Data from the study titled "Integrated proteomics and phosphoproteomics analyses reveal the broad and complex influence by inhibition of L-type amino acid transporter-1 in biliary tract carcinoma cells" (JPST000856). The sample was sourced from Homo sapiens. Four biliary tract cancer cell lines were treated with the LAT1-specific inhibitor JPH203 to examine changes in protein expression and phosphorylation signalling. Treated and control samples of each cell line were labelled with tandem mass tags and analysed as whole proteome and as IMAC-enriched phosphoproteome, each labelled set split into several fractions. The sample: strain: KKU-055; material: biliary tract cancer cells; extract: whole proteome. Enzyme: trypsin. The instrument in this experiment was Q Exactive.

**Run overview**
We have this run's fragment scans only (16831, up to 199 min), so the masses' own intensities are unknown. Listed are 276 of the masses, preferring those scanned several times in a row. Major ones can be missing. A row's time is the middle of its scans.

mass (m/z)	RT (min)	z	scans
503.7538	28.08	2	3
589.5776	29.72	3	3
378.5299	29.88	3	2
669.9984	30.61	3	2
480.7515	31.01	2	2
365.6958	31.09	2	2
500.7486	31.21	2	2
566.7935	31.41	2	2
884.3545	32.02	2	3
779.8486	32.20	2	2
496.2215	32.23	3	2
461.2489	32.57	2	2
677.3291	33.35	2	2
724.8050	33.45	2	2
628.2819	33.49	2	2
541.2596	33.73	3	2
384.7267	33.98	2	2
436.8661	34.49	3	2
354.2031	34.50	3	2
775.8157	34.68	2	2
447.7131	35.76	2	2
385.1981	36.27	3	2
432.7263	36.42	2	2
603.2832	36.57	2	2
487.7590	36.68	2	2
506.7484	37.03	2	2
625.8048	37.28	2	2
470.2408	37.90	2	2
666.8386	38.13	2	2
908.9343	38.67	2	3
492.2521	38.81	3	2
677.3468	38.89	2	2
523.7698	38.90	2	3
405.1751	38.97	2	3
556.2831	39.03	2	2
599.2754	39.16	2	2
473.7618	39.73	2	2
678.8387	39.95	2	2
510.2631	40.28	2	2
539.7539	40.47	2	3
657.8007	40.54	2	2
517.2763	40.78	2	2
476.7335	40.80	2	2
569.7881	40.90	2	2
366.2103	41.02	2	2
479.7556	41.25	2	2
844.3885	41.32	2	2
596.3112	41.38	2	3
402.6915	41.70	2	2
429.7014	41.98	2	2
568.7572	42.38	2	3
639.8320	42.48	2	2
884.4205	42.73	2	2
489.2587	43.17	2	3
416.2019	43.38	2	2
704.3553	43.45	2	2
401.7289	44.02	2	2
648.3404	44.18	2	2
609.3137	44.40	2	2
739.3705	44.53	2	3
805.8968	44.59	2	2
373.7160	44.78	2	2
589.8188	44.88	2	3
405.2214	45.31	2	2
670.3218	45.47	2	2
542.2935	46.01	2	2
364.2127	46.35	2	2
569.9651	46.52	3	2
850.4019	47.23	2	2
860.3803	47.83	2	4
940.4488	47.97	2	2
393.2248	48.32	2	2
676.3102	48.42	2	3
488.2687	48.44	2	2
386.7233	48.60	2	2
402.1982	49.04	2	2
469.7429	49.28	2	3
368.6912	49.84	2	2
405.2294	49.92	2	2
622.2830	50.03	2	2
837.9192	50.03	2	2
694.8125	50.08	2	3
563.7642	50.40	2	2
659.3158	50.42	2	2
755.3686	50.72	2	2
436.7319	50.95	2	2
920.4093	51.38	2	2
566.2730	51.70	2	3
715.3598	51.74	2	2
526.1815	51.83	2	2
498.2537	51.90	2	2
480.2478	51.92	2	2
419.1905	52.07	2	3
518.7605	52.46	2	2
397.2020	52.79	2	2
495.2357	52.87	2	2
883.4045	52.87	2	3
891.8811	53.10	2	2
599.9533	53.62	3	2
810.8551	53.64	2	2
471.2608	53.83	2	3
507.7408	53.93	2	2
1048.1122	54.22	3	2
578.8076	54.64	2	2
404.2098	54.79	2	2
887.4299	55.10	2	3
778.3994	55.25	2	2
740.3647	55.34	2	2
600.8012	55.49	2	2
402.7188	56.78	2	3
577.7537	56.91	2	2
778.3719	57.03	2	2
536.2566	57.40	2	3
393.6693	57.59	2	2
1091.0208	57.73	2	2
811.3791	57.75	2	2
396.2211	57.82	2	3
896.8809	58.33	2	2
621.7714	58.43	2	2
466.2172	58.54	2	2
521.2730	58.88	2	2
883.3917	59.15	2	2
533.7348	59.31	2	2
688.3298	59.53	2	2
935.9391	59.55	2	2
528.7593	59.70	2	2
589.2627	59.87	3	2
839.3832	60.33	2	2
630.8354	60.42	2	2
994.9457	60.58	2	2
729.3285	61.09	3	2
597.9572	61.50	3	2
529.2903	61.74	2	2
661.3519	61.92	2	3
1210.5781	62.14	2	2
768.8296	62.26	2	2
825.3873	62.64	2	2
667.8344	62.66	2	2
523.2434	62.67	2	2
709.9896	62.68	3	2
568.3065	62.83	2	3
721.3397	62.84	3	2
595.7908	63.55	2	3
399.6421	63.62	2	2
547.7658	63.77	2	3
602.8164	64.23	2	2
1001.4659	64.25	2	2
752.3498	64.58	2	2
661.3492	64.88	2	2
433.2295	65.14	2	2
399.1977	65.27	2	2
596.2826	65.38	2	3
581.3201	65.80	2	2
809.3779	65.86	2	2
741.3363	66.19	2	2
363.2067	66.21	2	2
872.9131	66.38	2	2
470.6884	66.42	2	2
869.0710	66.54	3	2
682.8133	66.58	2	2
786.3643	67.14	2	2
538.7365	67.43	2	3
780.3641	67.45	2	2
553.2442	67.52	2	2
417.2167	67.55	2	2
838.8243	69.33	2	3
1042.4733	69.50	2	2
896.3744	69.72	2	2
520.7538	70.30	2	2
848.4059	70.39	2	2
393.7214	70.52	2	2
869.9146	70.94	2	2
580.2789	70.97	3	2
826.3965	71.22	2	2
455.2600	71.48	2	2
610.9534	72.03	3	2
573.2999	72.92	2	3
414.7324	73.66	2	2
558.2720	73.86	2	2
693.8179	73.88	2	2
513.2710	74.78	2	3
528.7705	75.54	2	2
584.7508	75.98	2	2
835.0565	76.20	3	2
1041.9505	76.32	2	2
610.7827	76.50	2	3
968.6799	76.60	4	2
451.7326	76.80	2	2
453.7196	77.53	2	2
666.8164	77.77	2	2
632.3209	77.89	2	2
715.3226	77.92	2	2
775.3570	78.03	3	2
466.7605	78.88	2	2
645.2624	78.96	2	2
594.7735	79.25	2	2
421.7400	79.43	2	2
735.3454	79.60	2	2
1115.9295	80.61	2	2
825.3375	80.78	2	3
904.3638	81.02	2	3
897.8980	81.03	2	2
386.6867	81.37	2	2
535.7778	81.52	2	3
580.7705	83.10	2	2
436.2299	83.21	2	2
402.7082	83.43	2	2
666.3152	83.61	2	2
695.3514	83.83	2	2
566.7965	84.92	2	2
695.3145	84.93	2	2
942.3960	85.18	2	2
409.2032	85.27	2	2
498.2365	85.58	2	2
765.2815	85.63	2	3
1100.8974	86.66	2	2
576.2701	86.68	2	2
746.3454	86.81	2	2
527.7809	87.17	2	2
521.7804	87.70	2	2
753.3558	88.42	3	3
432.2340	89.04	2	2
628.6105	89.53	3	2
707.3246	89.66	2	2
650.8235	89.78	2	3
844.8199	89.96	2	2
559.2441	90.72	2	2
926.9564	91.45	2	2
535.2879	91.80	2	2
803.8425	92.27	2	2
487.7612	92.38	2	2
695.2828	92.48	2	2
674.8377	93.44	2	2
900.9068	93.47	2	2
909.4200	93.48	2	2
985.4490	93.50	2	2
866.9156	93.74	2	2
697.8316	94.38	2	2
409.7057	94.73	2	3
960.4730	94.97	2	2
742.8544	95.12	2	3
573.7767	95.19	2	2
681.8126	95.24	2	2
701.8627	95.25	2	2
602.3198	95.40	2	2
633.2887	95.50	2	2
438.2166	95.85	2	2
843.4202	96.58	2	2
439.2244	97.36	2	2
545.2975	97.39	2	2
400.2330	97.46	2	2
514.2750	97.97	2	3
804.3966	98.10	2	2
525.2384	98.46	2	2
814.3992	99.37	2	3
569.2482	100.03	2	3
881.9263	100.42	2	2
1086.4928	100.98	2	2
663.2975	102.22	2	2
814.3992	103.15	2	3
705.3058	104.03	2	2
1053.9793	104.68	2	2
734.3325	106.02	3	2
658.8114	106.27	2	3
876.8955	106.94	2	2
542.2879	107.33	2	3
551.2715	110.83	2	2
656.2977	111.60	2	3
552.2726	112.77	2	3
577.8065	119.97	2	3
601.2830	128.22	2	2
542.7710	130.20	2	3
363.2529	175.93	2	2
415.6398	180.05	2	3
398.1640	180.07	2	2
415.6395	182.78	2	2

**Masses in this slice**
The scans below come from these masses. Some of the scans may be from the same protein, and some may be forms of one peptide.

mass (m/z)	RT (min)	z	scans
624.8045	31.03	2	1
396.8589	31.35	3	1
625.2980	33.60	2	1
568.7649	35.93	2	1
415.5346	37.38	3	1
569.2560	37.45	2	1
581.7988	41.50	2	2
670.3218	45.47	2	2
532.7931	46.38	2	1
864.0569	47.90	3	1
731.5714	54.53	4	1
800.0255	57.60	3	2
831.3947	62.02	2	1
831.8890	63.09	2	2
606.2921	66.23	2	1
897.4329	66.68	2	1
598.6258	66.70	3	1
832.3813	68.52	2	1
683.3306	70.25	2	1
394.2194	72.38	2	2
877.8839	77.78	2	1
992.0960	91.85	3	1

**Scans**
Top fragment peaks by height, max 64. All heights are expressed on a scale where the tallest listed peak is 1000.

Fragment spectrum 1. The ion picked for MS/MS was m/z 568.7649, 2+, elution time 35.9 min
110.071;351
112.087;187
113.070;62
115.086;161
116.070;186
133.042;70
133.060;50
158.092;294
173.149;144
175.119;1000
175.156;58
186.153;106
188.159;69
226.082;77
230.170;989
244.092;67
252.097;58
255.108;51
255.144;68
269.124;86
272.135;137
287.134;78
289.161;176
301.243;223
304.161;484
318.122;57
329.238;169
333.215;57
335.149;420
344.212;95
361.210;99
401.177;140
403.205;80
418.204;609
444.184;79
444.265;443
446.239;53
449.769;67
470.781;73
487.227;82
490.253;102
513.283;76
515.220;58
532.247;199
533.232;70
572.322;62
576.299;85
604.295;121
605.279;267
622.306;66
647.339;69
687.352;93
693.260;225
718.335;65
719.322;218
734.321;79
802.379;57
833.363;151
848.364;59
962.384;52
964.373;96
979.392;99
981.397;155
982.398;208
Peptide: [TMT6plex]-MEDENNR
Est. probability: 0.99
Fragment annotation:
y(1): 175.119
y(2): 289.161
y(3): 403.205
y(4): 532.247
b(1): 361.210
b(2): 490.253
b(3): 605.279
b(4): 734.321
b(5): 848.364
y(1)-NH3: 158.092
y(2)-NH3: 272.135
y(4)-NH3: 515.220
a(1): 333.215
Imm-R-NH3: 112.087
tag ion: 230.170

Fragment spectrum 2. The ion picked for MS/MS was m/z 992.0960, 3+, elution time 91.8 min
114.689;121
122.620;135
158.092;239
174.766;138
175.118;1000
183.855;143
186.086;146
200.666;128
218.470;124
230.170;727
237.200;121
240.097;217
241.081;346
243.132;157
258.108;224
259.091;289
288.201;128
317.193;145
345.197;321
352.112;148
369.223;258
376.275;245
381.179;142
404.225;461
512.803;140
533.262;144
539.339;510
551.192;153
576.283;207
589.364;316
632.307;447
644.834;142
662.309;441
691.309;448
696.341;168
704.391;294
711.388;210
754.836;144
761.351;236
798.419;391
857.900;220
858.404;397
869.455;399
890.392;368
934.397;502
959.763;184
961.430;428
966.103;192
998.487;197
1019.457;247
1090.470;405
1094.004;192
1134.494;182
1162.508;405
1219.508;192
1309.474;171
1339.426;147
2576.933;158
Peptide: [TMT6plex]-DSGSDQDLDGAGVRAS[Phospho]DLEDEESAAR
Est. probability: 0.99
Fragment annotation:
y(1): 175.118
y(3): 317.193
y(4): 404.225
y(5): 533.262
y(6): 662.309
y(9): 1019.457
y(10): 1134.494
b(1): 345.197
b(4): 576.283
b(5): 691.309
b(7): 934.397
b(9): 1162.508
y(1)-NH3: 158.092
y(17)-H3PO4^2: 857.900
b(19)-H2O^2: 1090.470
internal GAG: 186.086
tag ion: 230.170
y(17)-H3PO4^2 iso1: 858.404

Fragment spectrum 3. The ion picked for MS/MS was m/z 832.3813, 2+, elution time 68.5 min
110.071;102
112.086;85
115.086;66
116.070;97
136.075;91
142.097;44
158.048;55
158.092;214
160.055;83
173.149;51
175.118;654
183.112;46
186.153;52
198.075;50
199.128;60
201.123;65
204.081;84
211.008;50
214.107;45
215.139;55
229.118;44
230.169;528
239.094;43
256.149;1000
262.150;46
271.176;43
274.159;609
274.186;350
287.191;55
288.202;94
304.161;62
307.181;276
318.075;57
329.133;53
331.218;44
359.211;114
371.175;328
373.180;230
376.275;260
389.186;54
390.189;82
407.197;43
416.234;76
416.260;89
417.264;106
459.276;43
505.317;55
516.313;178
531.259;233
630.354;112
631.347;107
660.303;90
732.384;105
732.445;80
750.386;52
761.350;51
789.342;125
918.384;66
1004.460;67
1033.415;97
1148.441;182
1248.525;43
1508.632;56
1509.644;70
Peptide: [TMT6plex]-GEDEEEN[Deamidated]N[Deamidated]LEVR
Est. probability: 0.99
Fragment annotation:
y(1): 175.118
y(2): 274.186
y(4): 516.313
y(5): 631.347
y(8): 1004.460
y(10): 1248.525
b(1): 287.191
b(2): 416.234
b(3): 531.259
b(4): 660.303
b(5): 789.342
b(6): 918.384
b(7): 1033.415
b(8): 1148.441
y(1)-NH3: 158.092
a(5): 761.350
Imm-R-NH3: 112.086
tag ion: 230.169

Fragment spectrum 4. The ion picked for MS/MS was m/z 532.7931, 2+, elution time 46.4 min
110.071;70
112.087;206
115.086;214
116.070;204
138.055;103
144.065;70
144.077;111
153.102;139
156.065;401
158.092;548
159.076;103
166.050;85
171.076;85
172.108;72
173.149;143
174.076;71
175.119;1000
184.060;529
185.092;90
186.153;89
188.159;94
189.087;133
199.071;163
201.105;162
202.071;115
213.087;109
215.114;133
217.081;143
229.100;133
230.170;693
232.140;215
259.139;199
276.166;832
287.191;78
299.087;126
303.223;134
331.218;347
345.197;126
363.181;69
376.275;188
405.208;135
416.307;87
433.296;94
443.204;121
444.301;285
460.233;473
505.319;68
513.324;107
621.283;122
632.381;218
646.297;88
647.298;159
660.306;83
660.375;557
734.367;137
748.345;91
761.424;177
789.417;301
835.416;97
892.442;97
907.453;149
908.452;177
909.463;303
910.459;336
Peptide: [TMT6plex]-TLSEETR
Est. probability: 0.95
Fragment annotation:
y(1): 175.119
y(2): 276.166
y(3): 405.208
y(5): 621.283
y(6): 734.367
b(1): 331.218
b(2): 444.301
b(4): 660.375
b(5): 789.417
y(1)-NH3: 158.092
y(2)-NH3: 259.139
b(3)-H2O: 513.324
a(1): 303.223
a(2): 416.307
a(4): 632.381
a(5): 761.424
Imm-R-NH3: 112.087
tag ion: 230.170

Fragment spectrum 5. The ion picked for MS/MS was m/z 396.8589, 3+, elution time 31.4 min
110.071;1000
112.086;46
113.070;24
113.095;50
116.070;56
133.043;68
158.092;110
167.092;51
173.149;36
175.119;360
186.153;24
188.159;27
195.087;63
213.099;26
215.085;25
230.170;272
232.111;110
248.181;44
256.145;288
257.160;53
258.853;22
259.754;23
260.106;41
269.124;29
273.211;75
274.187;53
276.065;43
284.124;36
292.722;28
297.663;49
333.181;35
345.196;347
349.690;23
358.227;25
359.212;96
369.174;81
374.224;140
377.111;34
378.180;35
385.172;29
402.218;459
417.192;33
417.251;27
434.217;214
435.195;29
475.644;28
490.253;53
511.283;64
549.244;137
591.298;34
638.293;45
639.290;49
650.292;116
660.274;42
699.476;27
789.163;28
Peptide: [TMT6plex]-N[Deamidated]GHTDC[Carbamidomethyl]VR
Est. probability: 0.99
Fragment annotation:
y(1): 175.119
y(2): 274.187
y(3): 434.217
y(4): 549.244
y(5): 650.292
b(1): 345.196
b(2): 402.218
b(5)^2: 378.180
y(1)-NH3: 158.092
y(2)-NH3: 257.160
y(3)-NH3: 417.192
y(6)-H2O^2: 385.172
b(5)-H2O^2: 369.174
a(2): 374.224
a(3): 511.283
internal GH-CO: 167.092
internal GH: 195.087
internal C[Carbamidomethyl]V-CO: 232.111
internal C[Carbamidomethyl]V: 260.106
internal DC[Carbamidomethyl]: 276.065
internal TDC[Carbamidomethyl]: 377.111
Imm-H: 110.071
Imm-R-NH3: 112.086
Imm-C(cam): 133.043
tag ion: 230.170

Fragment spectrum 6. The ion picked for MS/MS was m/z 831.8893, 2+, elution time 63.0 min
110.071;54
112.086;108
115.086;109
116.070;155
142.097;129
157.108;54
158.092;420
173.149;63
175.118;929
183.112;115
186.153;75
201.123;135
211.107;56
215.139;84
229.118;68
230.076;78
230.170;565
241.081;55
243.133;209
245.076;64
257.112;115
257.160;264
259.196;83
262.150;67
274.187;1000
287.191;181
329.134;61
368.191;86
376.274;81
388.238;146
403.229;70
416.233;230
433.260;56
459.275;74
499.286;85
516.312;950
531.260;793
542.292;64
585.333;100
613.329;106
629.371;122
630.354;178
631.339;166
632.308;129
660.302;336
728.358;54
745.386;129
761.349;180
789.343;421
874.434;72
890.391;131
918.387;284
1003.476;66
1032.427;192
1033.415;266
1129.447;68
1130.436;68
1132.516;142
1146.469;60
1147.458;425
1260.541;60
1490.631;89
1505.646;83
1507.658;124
Compared with scan 3, this peptide measures about 0.98 Da lighter. The peaks in common include that scan's b(3), b(4), b(5), b(6), y(1), y(2), y(4) and y(5). Shifted by that mass: that scan's b(7) to 1032.427, b(8) to 1147.458.
Peptide: [TMT6plex]-GEDEEENN[Deamidated]LEVR
Est. probability: 0.80
Alternative assignments: [TMT6plex]-GEDEEEN[Deamidated]NLEVR (confidence 0.20)
The fragments leave the site open.
Fragment annotation (best match):
y(1): 175.118
y(2): 274.187
y(3): 403.229
y(4): 516.312
y(5): 631.339
y(6): 745.386
y(9): 1132.516
b(1): 287.191
b(2): 416.233
b(3): 531.260
b(4): 660.302
b(5): 789.343
b(6): 918.387
b(7): 1032.427
b(8): 1147.458
b(9): 1260.541
y(1)-H2O: 157.108
y(1)-NH3: 158.092
y(2)-NH3: 257.160
y(4)-NH3: 499.286
y(5)-H2O: 613.329
y(6)-NH3: 728.358
b(8)-H2O: 1129.447
b(8)-NH3: 1130.436
a(1): 259.196
a(2): 388.238
a(4): 632.308
a(5): 761.349
a(6): 890.391
internal N[Deamidated]L-CO: 201.123
internal LE-CO: 215.139
internal N[Deamidated]L: 229.118
internal NN[Deamidated]: 230.076
internal LE: 243.133
internal ED: 245.076
Imm-R-NH3: 112.086
tag ion: 230.170

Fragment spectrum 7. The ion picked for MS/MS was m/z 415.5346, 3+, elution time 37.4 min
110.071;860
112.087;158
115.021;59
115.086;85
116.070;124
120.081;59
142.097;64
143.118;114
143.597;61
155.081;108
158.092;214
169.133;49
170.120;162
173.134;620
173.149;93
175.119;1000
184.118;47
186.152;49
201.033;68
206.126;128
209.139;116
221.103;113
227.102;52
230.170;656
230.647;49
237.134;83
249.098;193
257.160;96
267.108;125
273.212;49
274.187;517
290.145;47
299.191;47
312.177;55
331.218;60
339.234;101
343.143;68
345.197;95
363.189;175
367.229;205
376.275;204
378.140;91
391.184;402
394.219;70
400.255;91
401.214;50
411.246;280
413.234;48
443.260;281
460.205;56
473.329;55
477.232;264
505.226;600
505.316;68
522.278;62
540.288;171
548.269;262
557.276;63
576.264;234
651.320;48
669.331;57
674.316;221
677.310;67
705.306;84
Peptide: [TMT6plex]-C[Carbamidomethyl]N[Deamidated]AEEHVR
Est. probability: 0.99
Fragment annotation:
y(1): 175.119
y(2): 274.187
y(3): 411.246
y(3)^2: 206.126
y(4): 540.288
y(5): 669.331
b(2): 505.226
b(3): 576.264
b(4): 705.306
y(1)-NH3: 158.092
y(2)-NH3: 257.160
y(3)-NH3: 394.219
y(4)-H2O: 522.278
y(5)-H2O: 651.320
a(2): 477.232
a(3): 548.269
a(4): 677.310
internal HV-CO: 209.139
internal HV: 237.134
internal EH-H2O: 249.098
internal EH: 267.108
Imm-H: 110.071
Imm-R-NH3: 112.087
tag ion: 230.170

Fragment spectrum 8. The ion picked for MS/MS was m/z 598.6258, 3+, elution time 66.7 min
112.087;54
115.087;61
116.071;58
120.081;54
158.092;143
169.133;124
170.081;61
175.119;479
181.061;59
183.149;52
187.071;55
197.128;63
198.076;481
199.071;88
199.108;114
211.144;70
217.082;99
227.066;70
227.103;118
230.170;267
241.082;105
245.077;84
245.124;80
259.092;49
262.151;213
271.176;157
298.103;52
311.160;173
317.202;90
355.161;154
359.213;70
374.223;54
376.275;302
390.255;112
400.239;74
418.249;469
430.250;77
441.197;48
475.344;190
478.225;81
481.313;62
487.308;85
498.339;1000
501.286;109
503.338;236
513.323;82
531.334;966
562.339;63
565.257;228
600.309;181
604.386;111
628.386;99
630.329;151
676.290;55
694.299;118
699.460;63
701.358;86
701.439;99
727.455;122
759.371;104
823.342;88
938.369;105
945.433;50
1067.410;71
Peptide: [TMT6plex]-STLPVEDEESSESR
Est. probability: 0.99
Fragment annotation:
y(1): 175.119
y(2): 262.151
y(4): 478.225
y(5): 565.257
y(6): 694.299
y(7): 823.342
y(8): 938.369
y(9): 1067.410
b(1): 317.202
b(2): 418.249
b(3): 531.334
b(4): 628.386
b(5): 727.455
y(1)-NH3: 158.092
y(2)-NH3: 245.124
y(6)-H2O: 676.290
b(2)-H2O: 400.239
b(3)-H2O: 513.323
a(2): 390.255
a(3): 503.338
a(5): 699.460
internal PV-CO: 169.133
internal LP-CO: 183.149
internal PV: 197.128
internal ES-H2O: 199.071
internal LP: 211.144
internal ES: 217.082
internal ED-H2O: 227.066
internal EE-H2O: 241.082
internal ED: 245.077
internal EE: 259.092
internal PVED: 441.197
Imm-R-NH3: 112.087
tag ion: 230.170

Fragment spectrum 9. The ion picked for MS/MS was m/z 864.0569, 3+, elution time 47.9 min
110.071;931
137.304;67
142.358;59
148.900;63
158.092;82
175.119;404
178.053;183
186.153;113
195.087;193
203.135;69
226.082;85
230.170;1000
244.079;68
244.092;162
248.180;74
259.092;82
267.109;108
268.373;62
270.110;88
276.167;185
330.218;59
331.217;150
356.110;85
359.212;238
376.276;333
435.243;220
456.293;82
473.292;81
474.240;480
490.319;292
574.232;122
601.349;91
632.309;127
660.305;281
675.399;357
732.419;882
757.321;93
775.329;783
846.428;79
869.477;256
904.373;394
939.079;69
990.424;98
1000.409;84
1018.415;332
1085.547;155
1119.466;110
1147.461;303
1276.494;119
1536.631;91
Peptide: [TMT6plex]-EDGEDENEEGTASEHGGQNK[TMT6plex]
Est. probability: 0.99
Fragment annotation:
y(1): 376.276
y(2): 490.319
y(4): 675.399
y(5): 732.419
y(6): 869.477
y(6)^2: 435.243
y(8): 1085.547
b(1): 359.212
b(2): 474.240
b(4): 660.305
b(5): 775.329
b(6): 904.373
b(7): 1018.415
b(8): 1147.461
b(9): 1276.494
y(2)-NH3: 473.292
y(3)-NH3: 601.349
b(5)-H2O: 757.321
b(7)-H2O: 1000.409
a(1): 331.217
a(4): 632.309
a(7): 990.424
a(8): 1119.466
internal HG: 195.087
internal EN-H2O: 226.082
internal EN: 244.092
internal EE: 259.092
internal EH: 267.109
Imm-H: 110.071
tag ion: 230.170

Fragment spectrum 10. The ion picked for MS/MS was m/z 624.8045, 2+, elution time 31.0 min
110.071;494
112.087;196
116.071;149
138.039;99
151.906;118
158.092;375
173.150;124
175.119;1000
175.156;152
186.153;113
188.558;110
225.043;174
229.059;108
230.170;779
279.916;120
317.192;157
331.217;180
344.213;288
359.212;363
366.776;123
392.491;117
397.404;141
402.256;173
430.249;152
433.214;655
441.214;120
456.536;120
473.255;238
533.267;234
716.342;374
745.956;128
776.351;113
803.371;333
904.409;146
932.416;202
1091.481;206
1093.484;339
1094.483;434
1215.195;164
Peptide: [TMT6plex]-NENESEAAR
Est. probability: 0.99
Fragment annotation:
y(1): 175.119
y(3): 317.192
y(5): 533.267
y(7): 776.351
b(1): 344.213
b(2): 473.255
b(4): 716.342
b(5): 803.371
b(6): 932.416
y(1)-NH3: 158.092
Imm-R-NH3: 112.087
tag ion: 230.170

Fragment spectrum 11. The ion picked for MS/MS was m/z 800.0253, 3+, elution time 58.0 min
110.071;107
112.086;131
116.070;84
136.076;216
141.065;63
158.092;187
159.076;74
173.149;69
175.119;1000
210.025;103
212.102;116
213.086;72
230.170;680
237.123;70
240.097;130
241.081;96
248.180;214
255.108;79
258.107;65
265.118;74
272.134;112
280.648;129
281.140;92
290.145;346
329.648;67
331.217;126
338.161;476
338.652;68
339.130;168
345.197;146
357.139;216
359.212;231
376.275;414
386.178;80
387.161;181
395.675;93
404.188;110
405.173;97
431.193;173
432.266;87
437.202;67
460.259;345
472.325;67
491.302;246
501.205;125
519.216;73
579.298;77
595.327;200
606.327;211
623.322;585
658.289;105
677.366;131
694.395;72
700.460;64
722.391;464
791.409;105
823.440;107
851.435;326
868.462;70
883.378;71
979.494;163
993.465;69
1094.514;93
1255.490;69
Peptide: [TMT6plex]-ETYVEQEQGEN[Deamidated]AN[Deamidated]DRNDR
Est. probability: 0.75
Alternative assignments: [TMT6plex]-ETYVEQEQ[Deamidated]GENAN[Deamidated]DRNDR (confidence 0.15)
The fragments leave the site open.
Fragment annotation (best match):
y(1): 175.119
y(2): 290.145
y(3): 404.188
y(4)^2: 280.648
y(5)^2: 338.161
y(6)^2: 395.675
y(7)^2: 431.193
b(1): 359.212
b(2): 460.259
b(3): 623.322
b(4): 722.391
b(5): 851.435
b(6): 979.494
y(1)-NH3: 158.092
y(2)-H2O: 272.134
y(3)-H2O: 386.178
y(3)-NH3: 387.161
y(5)-NH3: 658.289
y(5)-NH3^2: 329.648
a(1): 331.217
a(2): 432.266
a(3): 595.327
a(4): 694.395
a(5): 823.440
internal TY-CO: 237.123
internal EQ-H2O: 240.097
internal EQ: 258.107
internal TY: 265.118
internal N[Deamidated]DRN: 501.205
Imm-R-NH3: 112.086
Imm-Y: 136.076
tag ion: 230.170

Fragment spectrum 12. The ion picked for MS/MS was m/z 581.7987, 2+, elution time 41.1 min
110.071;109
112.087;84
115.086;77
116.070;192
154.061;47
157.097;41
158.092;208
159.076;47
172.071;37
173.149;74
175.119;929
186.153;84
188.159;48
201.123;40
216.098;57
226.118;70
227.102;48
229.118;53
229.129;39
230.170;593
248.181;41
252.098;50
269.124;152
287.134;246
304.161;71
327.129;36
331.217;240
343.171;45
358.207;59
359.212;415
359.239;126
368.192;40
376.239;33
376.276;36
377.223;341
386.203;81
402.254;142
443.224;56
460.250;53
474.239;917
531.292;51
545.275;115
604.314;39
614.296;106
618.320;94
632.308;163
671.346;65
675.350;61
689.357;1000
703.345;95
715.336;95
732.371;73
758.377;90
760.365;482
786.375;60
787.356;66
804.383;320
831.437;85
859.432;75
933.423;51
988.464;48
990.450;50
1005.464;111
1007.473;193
Peptide: [TMT6plex]-EN[Deamidated]ASAGVER
Est. probability: 0.99
Fragment annotation:
y(1): 175.119
y(2): 304.161
y(4): 460.250
y(5): 531.292
y(6): 618.320
y(7): 689.357
y(8): 804.383
b(1): 359.212
b(2): 474.239
b(3): 545.275
b(4): 632.308
b(5): 703.345
b(6): 760.365
b(7): 859.432
y(1)-NH3: 158.092
y(2)-NH3: 287.134
y(3)-NH3: 386.203
y(4)-NH3: 443.224
y(7)-H2O: 671.346
y(8)-H2O: 786.375
y(8)-NH3: 787.356
b(4)-H2O: 614.296
a(1): 331.217
a(4): 604.314
a(5): 675.350
a(6): 732.371
a(7): 831.437
internal GV: 157.097
internal AS: 159.076
internal VE-CO: 201.123
internal SAG: 216.098
internal VE: 229.118
Imm-R-NH3: 112.087
tag ion: 230.170

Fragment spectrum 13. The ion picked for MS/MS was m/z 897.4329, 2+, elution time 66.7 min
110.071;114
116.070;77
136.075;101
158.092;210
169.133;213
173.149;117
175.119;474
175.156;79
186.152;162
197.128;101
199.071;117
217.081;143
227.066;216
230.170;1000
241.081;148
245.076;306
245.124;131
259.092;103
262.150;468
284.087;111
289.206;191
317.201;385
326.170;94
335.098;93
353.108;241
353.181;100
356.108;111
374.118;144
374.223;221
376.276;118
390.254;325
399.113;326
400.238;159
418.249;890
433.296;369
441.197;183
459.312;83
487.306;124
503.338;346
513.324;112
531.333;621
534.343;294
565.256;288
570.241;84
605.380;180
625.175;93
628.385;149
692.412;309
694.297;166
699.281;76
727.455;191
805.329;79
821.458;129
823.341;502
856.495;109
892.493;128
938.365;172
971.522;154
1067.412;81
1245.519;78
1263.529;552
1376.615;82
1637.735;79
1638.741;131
The same neutral mass as scan 8, at another charge and at about the same time. The peaks in common include that scan's b(5), y(1), y(2), y(5), y(6), y(7), y(8) and y(9).
Peptide: [TMT6plex]-STLPVEDEESSESR
Est. probability: 0.99
Fragment annotation:
y(1): 175.119
y(2): 262.150
y(5): 565.256
y(6): 694.297
y(7): 823.341
y(8): 938.365
y(9): 1067.412
y(11): 1263.529
y(12): 1376.615
b(1): 317.201
b(2): 418.249
b(3): 531.333
b(4): 628.385
b(5): 727.455
b(6): 856.495
b(7): 971.522
y(1)-NH3: 158.092
y(2)-NH3: 245.124
y(7)-H2O: 805.329
y(11)-H2O: 1245.519
b(2)-H2O: 400.238
b(3)-H2O: 513.324
a(1): 289.206
a(2): 390.254
a(3): 503.338
internal PV-CO: 169.133
internal PV: 197.128
internal ES-H2O: 199.071
internal ES: 217.081
internal ED-H2O: 227.066
internal EE-H2O: 241.081
internal ED: 245.076
internal EE: 259.092
internal PVE: 326.170
internal EDE-H2O: 356.108
internal EDE: 374.118
internal PVED: 441.197
internal PVEDE: 570.241
internal PVEDEE: 699.281
tag ion: 230.170

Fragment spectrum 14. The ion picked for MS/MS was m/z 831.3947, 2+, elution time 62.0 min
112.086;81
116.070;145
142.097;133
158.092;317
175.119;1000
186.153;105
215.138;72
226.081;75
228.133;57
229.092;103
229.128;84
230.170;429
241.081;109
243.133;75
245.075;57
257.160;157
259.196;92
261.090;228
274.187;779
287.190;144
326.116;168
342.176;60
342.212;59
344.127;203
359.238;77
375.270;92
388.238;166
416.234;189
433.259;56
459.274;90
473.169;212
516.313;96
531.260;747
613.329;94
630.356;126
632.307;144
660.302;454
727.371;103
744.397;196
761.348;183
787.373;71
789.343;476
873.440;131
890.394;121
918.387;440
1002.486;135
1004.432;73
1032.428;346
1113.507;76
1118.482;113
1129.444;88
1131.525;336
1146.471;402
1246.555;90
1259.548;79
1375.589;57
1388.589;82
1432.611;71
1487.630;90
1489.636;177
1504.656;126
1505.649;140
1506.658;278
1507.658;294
Compared with scan 3, this peptide measures about 1.97 Da lighter. Shared peaks include that scan's b(2), b(3), b(4), b(5), b(6), y(1), y(2) and y(4). Moved by the same mass: scan 3's b(8) to 1146.471, y(8) to 1002.486, y(10) to 1246.555.
Peptide: [TMT6plex]-GEDEEENNLEVR
Est. probability: 0.99
Fragment annotation:
y(1): 175.119
y(2): 274.187
y(4): 516.313
y(5): 630.356
y(6): 744.397
y(7): 873.440
y(8): 1002.486
y(9): 1131.525
y(10): 1246.555
y(11): 1375.589
b(1): 287.190
b(2): 416.234
b(3): 531.260
b(4): 660.302
b(5): 789.343
b(6): 918.387
b(7): 1032.428
b(8): 1146.471
b(9): 1259.548
b(10): 1388.589
y(1)-NH3: 158.092
y(2)-NH3: 257.160
y(5)-NH3: 613.329
y(6)-NH3: 727.371
y(9)-H2O: 1113.507
b(8)-NH3: 1129.444
a(1): 259.196
a(2): 388.238
a(4): 632.307
a(5): 761.348
a(6): 890.394
a(7): 1004.432
a(8): 1118.482
internal LE-CO: 215.138
internal NL: 228.133
internal NN: 229.092
internal LE: 243.133
internal ED: 245.075
internal NNL: 342.176
Imm-R-NH3: 112.086
tag ion: 230.170

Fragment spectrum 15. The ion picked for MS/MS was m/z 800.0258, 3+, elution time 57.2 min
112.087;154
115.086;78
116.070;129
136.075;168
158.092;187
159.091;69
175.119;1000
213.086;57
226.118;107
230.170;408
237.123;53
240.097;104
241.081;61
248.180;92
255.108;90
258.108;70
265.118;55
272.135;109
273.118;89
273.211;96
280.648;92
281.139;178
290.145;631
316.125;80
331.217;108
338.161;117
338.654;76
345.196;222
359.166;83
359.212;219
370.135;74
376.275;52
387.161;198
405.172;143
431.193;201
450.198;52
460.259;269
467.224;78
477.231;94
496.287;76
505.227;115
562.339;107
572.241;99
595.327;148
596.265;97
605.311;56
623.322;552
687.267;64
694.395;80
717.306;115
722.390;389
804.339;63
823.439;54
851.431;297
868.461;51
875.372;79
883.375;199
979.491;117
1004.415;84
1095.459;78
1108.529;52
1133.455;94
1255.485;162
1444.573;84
Peptide: [TMT6plex]-ETYVEQEQGEN[Deamidated]ANDRN[Deamidated]DR
Est. probability: 0.70
Alternative assignments: [TMT6plex]-ETYVEQEQ[Deamidated]GENANDRN[Deamidated]DR (confidence 0.15); [TMT6plex]-ETYVEQEQGENAN[Deamidated]DRN[Deamidated]DR (confidence 0.05)
The fragments leave the site open.
Fragment annotation (best match):
y(1): 175.119
y(2): 290.145
y(3): 405.172
y(4)^2: 281.139
y(5)^2: 338.654
y(7)^2: 431.193
b(1): 359.212
b(2): 460.259
b(3): 623.322
b(4): 722.390
b(5): 851.431
b(6): 979.491
b(7): 1108.529
y(1)-NH3: 158.092
y(2)-H2O: 272.135
y(2)-NH3: 273.118
y(3)-H2O: 387.161
b(3)-H2O: 605.311
a(1): 331.217
a(3): 595.327
a(4): 694.395
a(5): 823.439
internal TY-CO: 237.123
internal EQ-H2O: 240.097
internal EQ: 258.108
internal TY: 265.118
Imm-R-NH3: 112.087
Imm-Y: 136.075
tag ion: 230.170

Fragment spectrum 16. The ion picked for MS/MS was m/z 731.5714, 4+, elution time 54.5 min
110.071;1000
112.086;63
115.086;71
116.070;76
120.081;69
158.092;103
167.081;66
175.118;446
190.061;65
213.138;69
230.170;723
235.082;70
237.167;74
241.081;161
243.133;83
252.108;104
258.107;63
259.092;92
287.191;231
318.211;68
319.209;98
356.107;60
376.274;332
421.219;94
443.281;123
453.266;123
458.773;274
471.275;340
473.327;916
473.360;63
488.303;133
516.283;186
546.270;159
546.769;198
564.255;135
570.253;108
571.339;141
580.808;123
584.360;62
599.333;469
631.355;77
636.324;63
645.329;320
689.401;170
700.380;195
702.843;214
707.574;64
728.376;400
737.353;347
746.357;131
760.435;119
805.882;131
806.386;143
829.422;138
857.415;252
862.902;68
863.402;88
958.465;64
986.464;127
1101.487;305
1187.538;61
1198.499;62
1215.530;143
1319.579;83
Peptide: [TMT6plex]-GPSQEEEDNHS[Phospho]DEEDRASEPK[TMT6plex]
Est. probability: 0.99
Fragment annotation:
y(1): 376.274
y(2): 473.327
y(2)^2: 237.167
y(4): 689.401
y(5): 760.435
y(6)^2: 458.773
y(7)^2: 516.283
y(8)^2: 580.808
y(9)^2: 645.329
y(10)^2: 702.843
y(12)^3: 570.253
b(1): 287.191
b(3): 471.275
b(4): 599.333
b(5): 728.376
b(6): 857.415
b(7): 986.464
b(8): 1101.487
b(9): 1215.530
y(3)-H2O: 584.360
y(9)-H2O^2: 636.324
y(11)-H3PO4^2: 737.353
y(12)-H3PO4^2: 805.882
y(13)-H3PO4^2: 862.902
b(3)-H2O: 453.266
b(9)-NH3: 1198.499
a(3): 443.281
a(4): 571.339
a(5): 700.380
a(6): 829.422
a(7): 958.465
a(9): 1187.538
internal EE-H2O: 241.081
internal NH: 252.108
internal QE: 258.107
internal EE: 259.092
Imm-H: 110.071
Imm-R-NH3: 112.086
tag ion: 230.170
y(12)-H3PO4^2 iso1: 806.386
y(13)-H3PO4^2 iso1: 863.402

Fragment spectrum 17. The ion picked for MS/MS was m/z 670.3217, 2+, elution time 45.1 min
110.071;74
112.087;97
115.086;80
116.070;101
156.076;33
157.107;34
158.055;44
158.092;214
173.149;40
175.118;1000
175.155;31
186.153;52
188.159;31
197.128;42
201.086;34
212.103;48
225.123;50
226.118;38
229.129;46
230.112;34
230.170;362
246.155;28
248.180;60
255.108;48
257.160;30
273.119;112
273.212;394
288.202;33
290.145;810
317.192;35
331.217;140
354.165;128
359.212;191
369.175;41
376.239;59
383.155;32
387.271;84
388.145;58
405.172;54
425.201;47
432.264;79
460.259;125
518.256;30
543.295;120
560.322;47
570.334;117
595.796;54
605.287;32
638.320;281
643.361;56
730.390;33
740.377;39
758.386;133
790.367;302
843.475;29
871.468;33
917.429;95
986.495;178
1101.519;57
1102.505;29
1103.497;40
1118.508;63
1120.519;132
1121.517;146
Peptide: [TMT6plex]-ETM[Oxidation]QSLN[Deamidated]DR
Est. probability: 0.99
Fragment annotation:
y(1): 175.118
y(2): 290.145
y(3): 405.172
y(4): 518.256
y(5): 605.287
b(1): 359.212
b(2): 460.259
y(1)-H2O: 157.107
y(1)-NH3: 158.092
y(2)-NH3: 273.119
y(3)-NH3: 388.145
y(8)-CH4SO: 917.429
b(3)-CH4SO: 543.295
b(5)-CH4SO: 758.386
b(6)-CH4SO: 871.468
b(7)-CH4SO: 986.495
b(8)-CH4SO: 1101.519
a(1): 331.217
a(2): 432.264
p-CH4SO^2: 638.320
Imm-R-NH3: 112.087
tag ion: 230.170

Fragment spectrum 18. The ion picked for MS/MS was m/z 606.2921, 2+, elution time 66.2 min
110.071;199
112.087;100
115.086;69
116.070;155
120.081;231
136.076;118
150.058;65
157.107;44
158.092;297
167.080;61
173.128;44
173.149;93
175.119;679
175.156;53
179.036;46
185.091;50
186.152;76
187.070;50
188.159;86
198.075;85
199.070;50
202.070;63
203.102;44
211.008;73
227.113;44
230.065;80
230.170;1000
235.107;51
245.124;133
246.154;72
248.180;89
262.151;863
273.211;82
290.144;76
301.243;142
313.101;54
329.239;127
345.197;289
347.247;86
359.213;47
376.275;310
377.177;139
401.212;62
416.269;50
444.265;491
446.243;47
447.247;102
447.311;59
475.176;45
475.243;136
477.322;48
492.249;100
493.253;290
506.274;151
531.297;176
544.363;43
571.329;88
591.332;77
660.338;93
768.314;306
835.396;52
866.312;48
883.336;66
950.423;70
Peptide: [TMT6plex]-VN[Deamidated]FEDDSR
Est. probability: 0.99
Fragment annotation:
y(1): 175.119
y(2): 262.151
y(3): 377.177
y(6): 768.314
y(7): 883.336
b(1): 329.239
b(2): 444.265
b(3): 591.332
b(5): 835.396
b(6): 950.423
y(1)-H2O: 157.107
y(1)-NH3: 158.092
y(2)-NH3: 245.124
y(4)-NH3: 475.176
y(7)-NH3: 866.312
a(1): 301.243
a(2): 416.269
Imm-R-NH3: 112.087
Imm-F: 120.081
tag ion: 230.170

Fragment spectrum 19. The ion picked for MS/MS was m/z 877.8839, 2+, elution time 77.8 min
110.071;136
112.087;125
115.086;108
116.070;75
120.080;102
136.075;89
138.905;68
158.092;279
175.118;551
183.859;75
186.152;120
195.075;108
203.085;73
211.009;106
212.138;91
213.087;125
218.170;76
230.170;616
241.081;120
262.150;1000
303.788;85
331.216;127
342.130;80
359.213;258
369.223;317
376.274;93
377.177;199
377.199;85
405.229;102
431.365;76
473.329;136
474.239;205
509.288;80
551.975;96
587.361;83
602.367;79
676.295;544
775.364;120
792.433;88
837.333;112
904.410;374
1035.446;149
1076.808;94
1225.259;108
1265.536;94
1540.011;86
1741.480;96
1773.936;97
Peptide: [TMT6plex]-EDSDVEMVEDDSR
Est. probability: 0.99
Fragment annotation:
y(1): 175.118
y(2): 262.150
y(3): 377.177
b(1): 359.213
b(2): 474.239
b(4): 676.295
b(5): 775.364
b(6): 904.410
b(7): 1035.446
y(1)-NH3: 158.092
a(1): 331.216
Imm-R-NH3: 112.087
tag ion: 230.170

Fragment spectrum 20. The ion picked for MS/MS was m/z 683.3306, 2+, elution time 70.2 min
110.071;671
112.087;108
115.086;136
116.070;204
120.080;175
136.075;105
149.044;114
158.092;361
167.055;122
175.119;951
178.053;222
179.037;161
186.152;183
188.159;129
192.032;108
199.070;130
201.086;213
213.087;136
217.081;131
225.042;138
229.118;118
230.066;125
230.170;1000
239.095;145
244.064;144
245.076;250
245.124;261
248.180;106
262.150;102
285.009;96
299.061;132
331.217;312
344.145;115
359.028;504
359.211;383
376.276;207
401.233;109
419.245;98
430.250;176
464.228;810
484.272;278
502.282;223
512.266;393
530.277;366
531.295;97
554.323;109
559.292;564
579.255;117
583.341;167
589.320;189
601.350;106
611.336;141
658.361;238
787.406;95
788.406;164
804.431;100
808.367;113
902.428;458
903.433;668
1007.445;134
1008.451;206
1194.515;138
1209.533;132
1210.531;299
Peptide: [TMT6plex]-EAEVEDMASR
Est. probability: 0.99
Fragment annotation:
y(1): 175.119
y(2): 262.150
y(4): 464.228
y(5): 579.255
y(9): 1007.445
b(1): 359.211
b(2): 430.250
b(3): 559.292
b(4): 658.361
b(5): 787.406
b(6): 902.428
y(1)-NH3: 158.092
y(2)-NH3: 245.124
a(1): 331.217
a(3): 531.295
internal VED: 344.145
Imm-R-NH3: 112.087
tag ion: 230.170

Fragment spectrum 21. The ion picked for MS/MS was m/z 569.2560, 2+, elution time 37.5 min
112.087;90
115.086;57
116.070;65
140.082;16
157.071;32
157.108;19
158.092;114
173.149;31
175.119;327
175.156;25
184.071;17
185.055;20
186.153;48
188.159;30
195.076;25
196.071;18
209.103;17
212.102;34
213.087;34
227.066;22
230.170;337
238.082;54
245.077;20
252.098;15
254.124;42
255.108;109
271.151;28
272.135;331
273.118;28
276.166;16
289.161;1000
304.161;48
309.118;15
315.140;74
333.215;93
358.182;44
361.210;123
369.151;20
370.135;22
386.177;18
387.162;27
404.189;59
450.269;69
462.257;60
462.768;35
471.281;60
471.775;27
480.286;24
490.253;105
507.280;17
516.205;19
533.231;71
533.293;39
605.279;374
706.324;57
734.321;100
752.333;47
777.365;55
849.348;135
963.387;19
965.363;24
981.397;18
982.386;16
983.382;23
Against scan 1, this peptide measures about 0.98 Da heavier. Shared peaks include that scan's b(1), b(2), b(3), b(4), y(1) and y(2). Shifted by that mass: scan 1's b(5) to 849.348, y(3) to 404.189, y(4) to 533.231.
Peptide: [TMT6plex]-MEDEN[Deamidated]NR
Est. probability: 0.99
Fragment annotation:
y(1): 175.119
y(2): 289.161
y(3): 404.189
y(4): 533.231
b(1): 361.210
b(2): 490.253
b(3): 605.279
b(4): 734.321
b(5): 849.348
b(6): 963.387
y(1)-H2O: 157.108
y(1)-NH3: 158.092
y(2)-H2O: 271.151
y(2)-NH3: 272.135
y(3)-H2O: 386.177
y(3)-NH3: 387.162
y(4)-NH3: 516.205
a(1): 333.215
a(2): 462.257
a(4): 706.324
internal ED-H2O: 227.066
internal ED: 245.077
Imm-R-NH3: 112.087
tag ion: 230.170

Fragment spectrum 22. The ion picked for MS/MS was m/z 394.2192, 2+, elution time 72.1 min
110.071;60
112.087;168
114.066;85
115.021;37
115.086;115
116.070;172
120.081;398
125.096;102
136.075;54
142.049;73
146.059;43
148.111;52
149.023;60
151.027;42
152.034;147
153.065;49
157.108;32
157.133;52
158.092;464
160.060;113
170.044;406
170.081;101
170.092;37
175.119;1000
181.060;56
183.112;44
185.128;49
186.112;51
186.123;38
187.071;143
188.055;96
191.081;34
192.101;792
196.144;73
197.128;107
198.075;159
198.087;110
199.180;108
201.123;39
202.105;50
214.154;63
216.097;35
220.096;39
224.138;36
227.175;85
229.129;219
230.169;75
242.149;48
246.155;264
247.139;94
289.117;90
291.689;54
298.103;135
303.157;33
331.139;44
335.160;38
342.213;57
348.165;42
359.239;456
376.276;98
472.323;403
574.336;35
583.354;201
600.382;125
Peptide: unidentified

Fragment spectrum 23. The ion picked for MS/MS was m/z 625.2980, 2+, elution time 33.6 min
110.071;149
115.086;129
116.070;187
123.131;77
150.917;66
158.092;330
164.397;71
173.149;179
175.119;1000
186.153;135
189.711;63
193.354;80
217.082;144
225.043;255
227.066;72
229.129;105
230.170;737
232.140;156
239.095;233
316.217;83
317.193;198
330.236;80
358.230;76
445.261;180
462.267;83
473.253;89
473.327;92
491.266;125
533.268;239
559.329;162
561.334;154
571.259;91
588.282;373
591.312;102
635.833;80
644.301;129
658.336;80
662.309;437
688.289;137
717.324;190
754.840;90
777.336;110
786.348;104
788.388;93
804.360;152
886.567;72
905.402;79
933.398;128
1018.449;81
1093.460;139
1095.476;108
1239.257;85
Against scan 10, this peptide measures about 0.99 Da heavier. The peaks in common include scan 10's b(2), y(1), y(3) and y(5). Moved by the same mass: scan 10's b(4) to 717.324, b(5) to 804.360, b(6) to 933.398, y(7) to 777.336.
Peptide: [TMT6plex]-NEN[Deamidated]ESEAAR
Est. probability: 0.99
Fragment annotation:
y(1): 175.119
y(3): 317.193
y(5): 533.268
y(6): 662.309
y(7): 777.336
b(2): 473.253
b(3): 588.282
b(4): 717.324
b(5): 804.360
b(6): 933.398
y(1)-NH3: 158.092
y(2)-NH3: 229.129
y(6)-H2O: 644.301
b(3)-NH3: 571.259
b(5)-H2O: 786.348
a(1): 316.217
a(2): 445.261
a(6): 905.402
internal ES: 217.082
tag ion: 230.170

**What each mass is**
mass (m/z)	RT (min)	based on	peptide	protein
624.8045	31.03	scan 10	[TMT6plex]-NENESEAAR	VPS4A
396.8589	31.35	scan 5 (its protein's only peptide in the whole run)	[TMT6plex]-N[Deamidated]GHTDC[Carbamidomethyl]VR	CTTNBP2 (rests on one peptide)
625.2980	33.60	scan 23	[TMT6plex]-NEN[Deamidated]ESEAAR	VPS4A
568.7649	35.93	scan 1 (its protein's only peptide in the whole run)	[TMT6plex]-MEDENNR	HEXIM1 (rests on one peptide)
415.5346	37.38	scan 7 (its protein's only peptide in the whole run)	[TMT6plex]-C[Carbamidomethyl]N[Deamidated]AEEHVR	LAMP1 (rests on one peptide)
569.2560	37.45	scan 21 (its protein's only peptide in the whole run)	[TMT6plex]-MEDEN[Deamidated]NR	HEXIM1 (rests on one peptide)
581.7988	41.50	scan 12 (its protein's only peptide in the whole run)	[TMT6plex]-EN[Deamidated]ASAGVER	RAB13 (rests on one peptide)
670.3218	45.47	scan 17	[TMT6plex]-ETM[Oxidation]QSLN[Deamidated]DR	KRT18 (or a close relative)
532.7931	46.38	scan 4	[TMT6plex]-TLSEETR	ATAD3A (or a close relative)
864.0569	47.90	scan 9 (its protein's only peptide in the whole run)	[TMT6plex]-EDGEDENEEGTASEHGGQNK[TMT6plex]	FANCI (rests on one peptide)
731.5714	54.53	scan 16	[TMT6plex]-GPSQEEEDNHS[Phospho]DEEDRASEPK[TMT6plex]	ZC3H18
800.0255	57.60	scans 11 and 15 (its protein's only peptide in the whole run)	[TMT6plex]-ETYVEQEQGEN[Deamidated]AN[Deamidated]DRNDR (site uncertain)	DIS3 (rests on one peptide)
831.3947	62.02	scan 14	[TMT6plex]-GEDEEENNLEVR	RPN1
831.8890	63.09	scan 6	[TMT6plex]-GEDEEENN[Deamidated]LEVR (site uncertain)	RPN1
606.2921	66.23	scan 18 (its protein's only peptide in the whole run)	[TMT6plex]-VN[Deamidated]FEDDSR	SEC31A (or a close relative) (rests on one peptide)
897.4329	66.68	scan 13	[TMT6plex]-STLPVEDEESSESR	GTF2I
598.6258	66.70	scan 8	[TMT6plex]-STLPVEDEESSESR	GTF2I
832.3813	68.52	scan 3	[TMT6plex]-GEDEEEN[Deamidated]N[Deamidated]LEVR	RPN1
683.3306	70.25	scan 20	[TMT6plex]-EAEVEDMASR	PCNT
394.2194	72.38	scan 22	not assigned	-
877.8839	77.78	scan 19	[TMT6plex]-EDSDVEMVEDDSR	MLH1
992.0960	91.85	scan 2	[TMT6plex]-DSGSDQDLDGAGVRAS[Phospho]DLEDEESAAR	ZC3H18

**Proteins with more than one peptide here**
- Scans 2 and 16: 2 peptides of Zinc finger CCCH domain-containing protein 18 (ZC3H18, Q86VM9). These scans cover residues 31-77 of its 953 residues.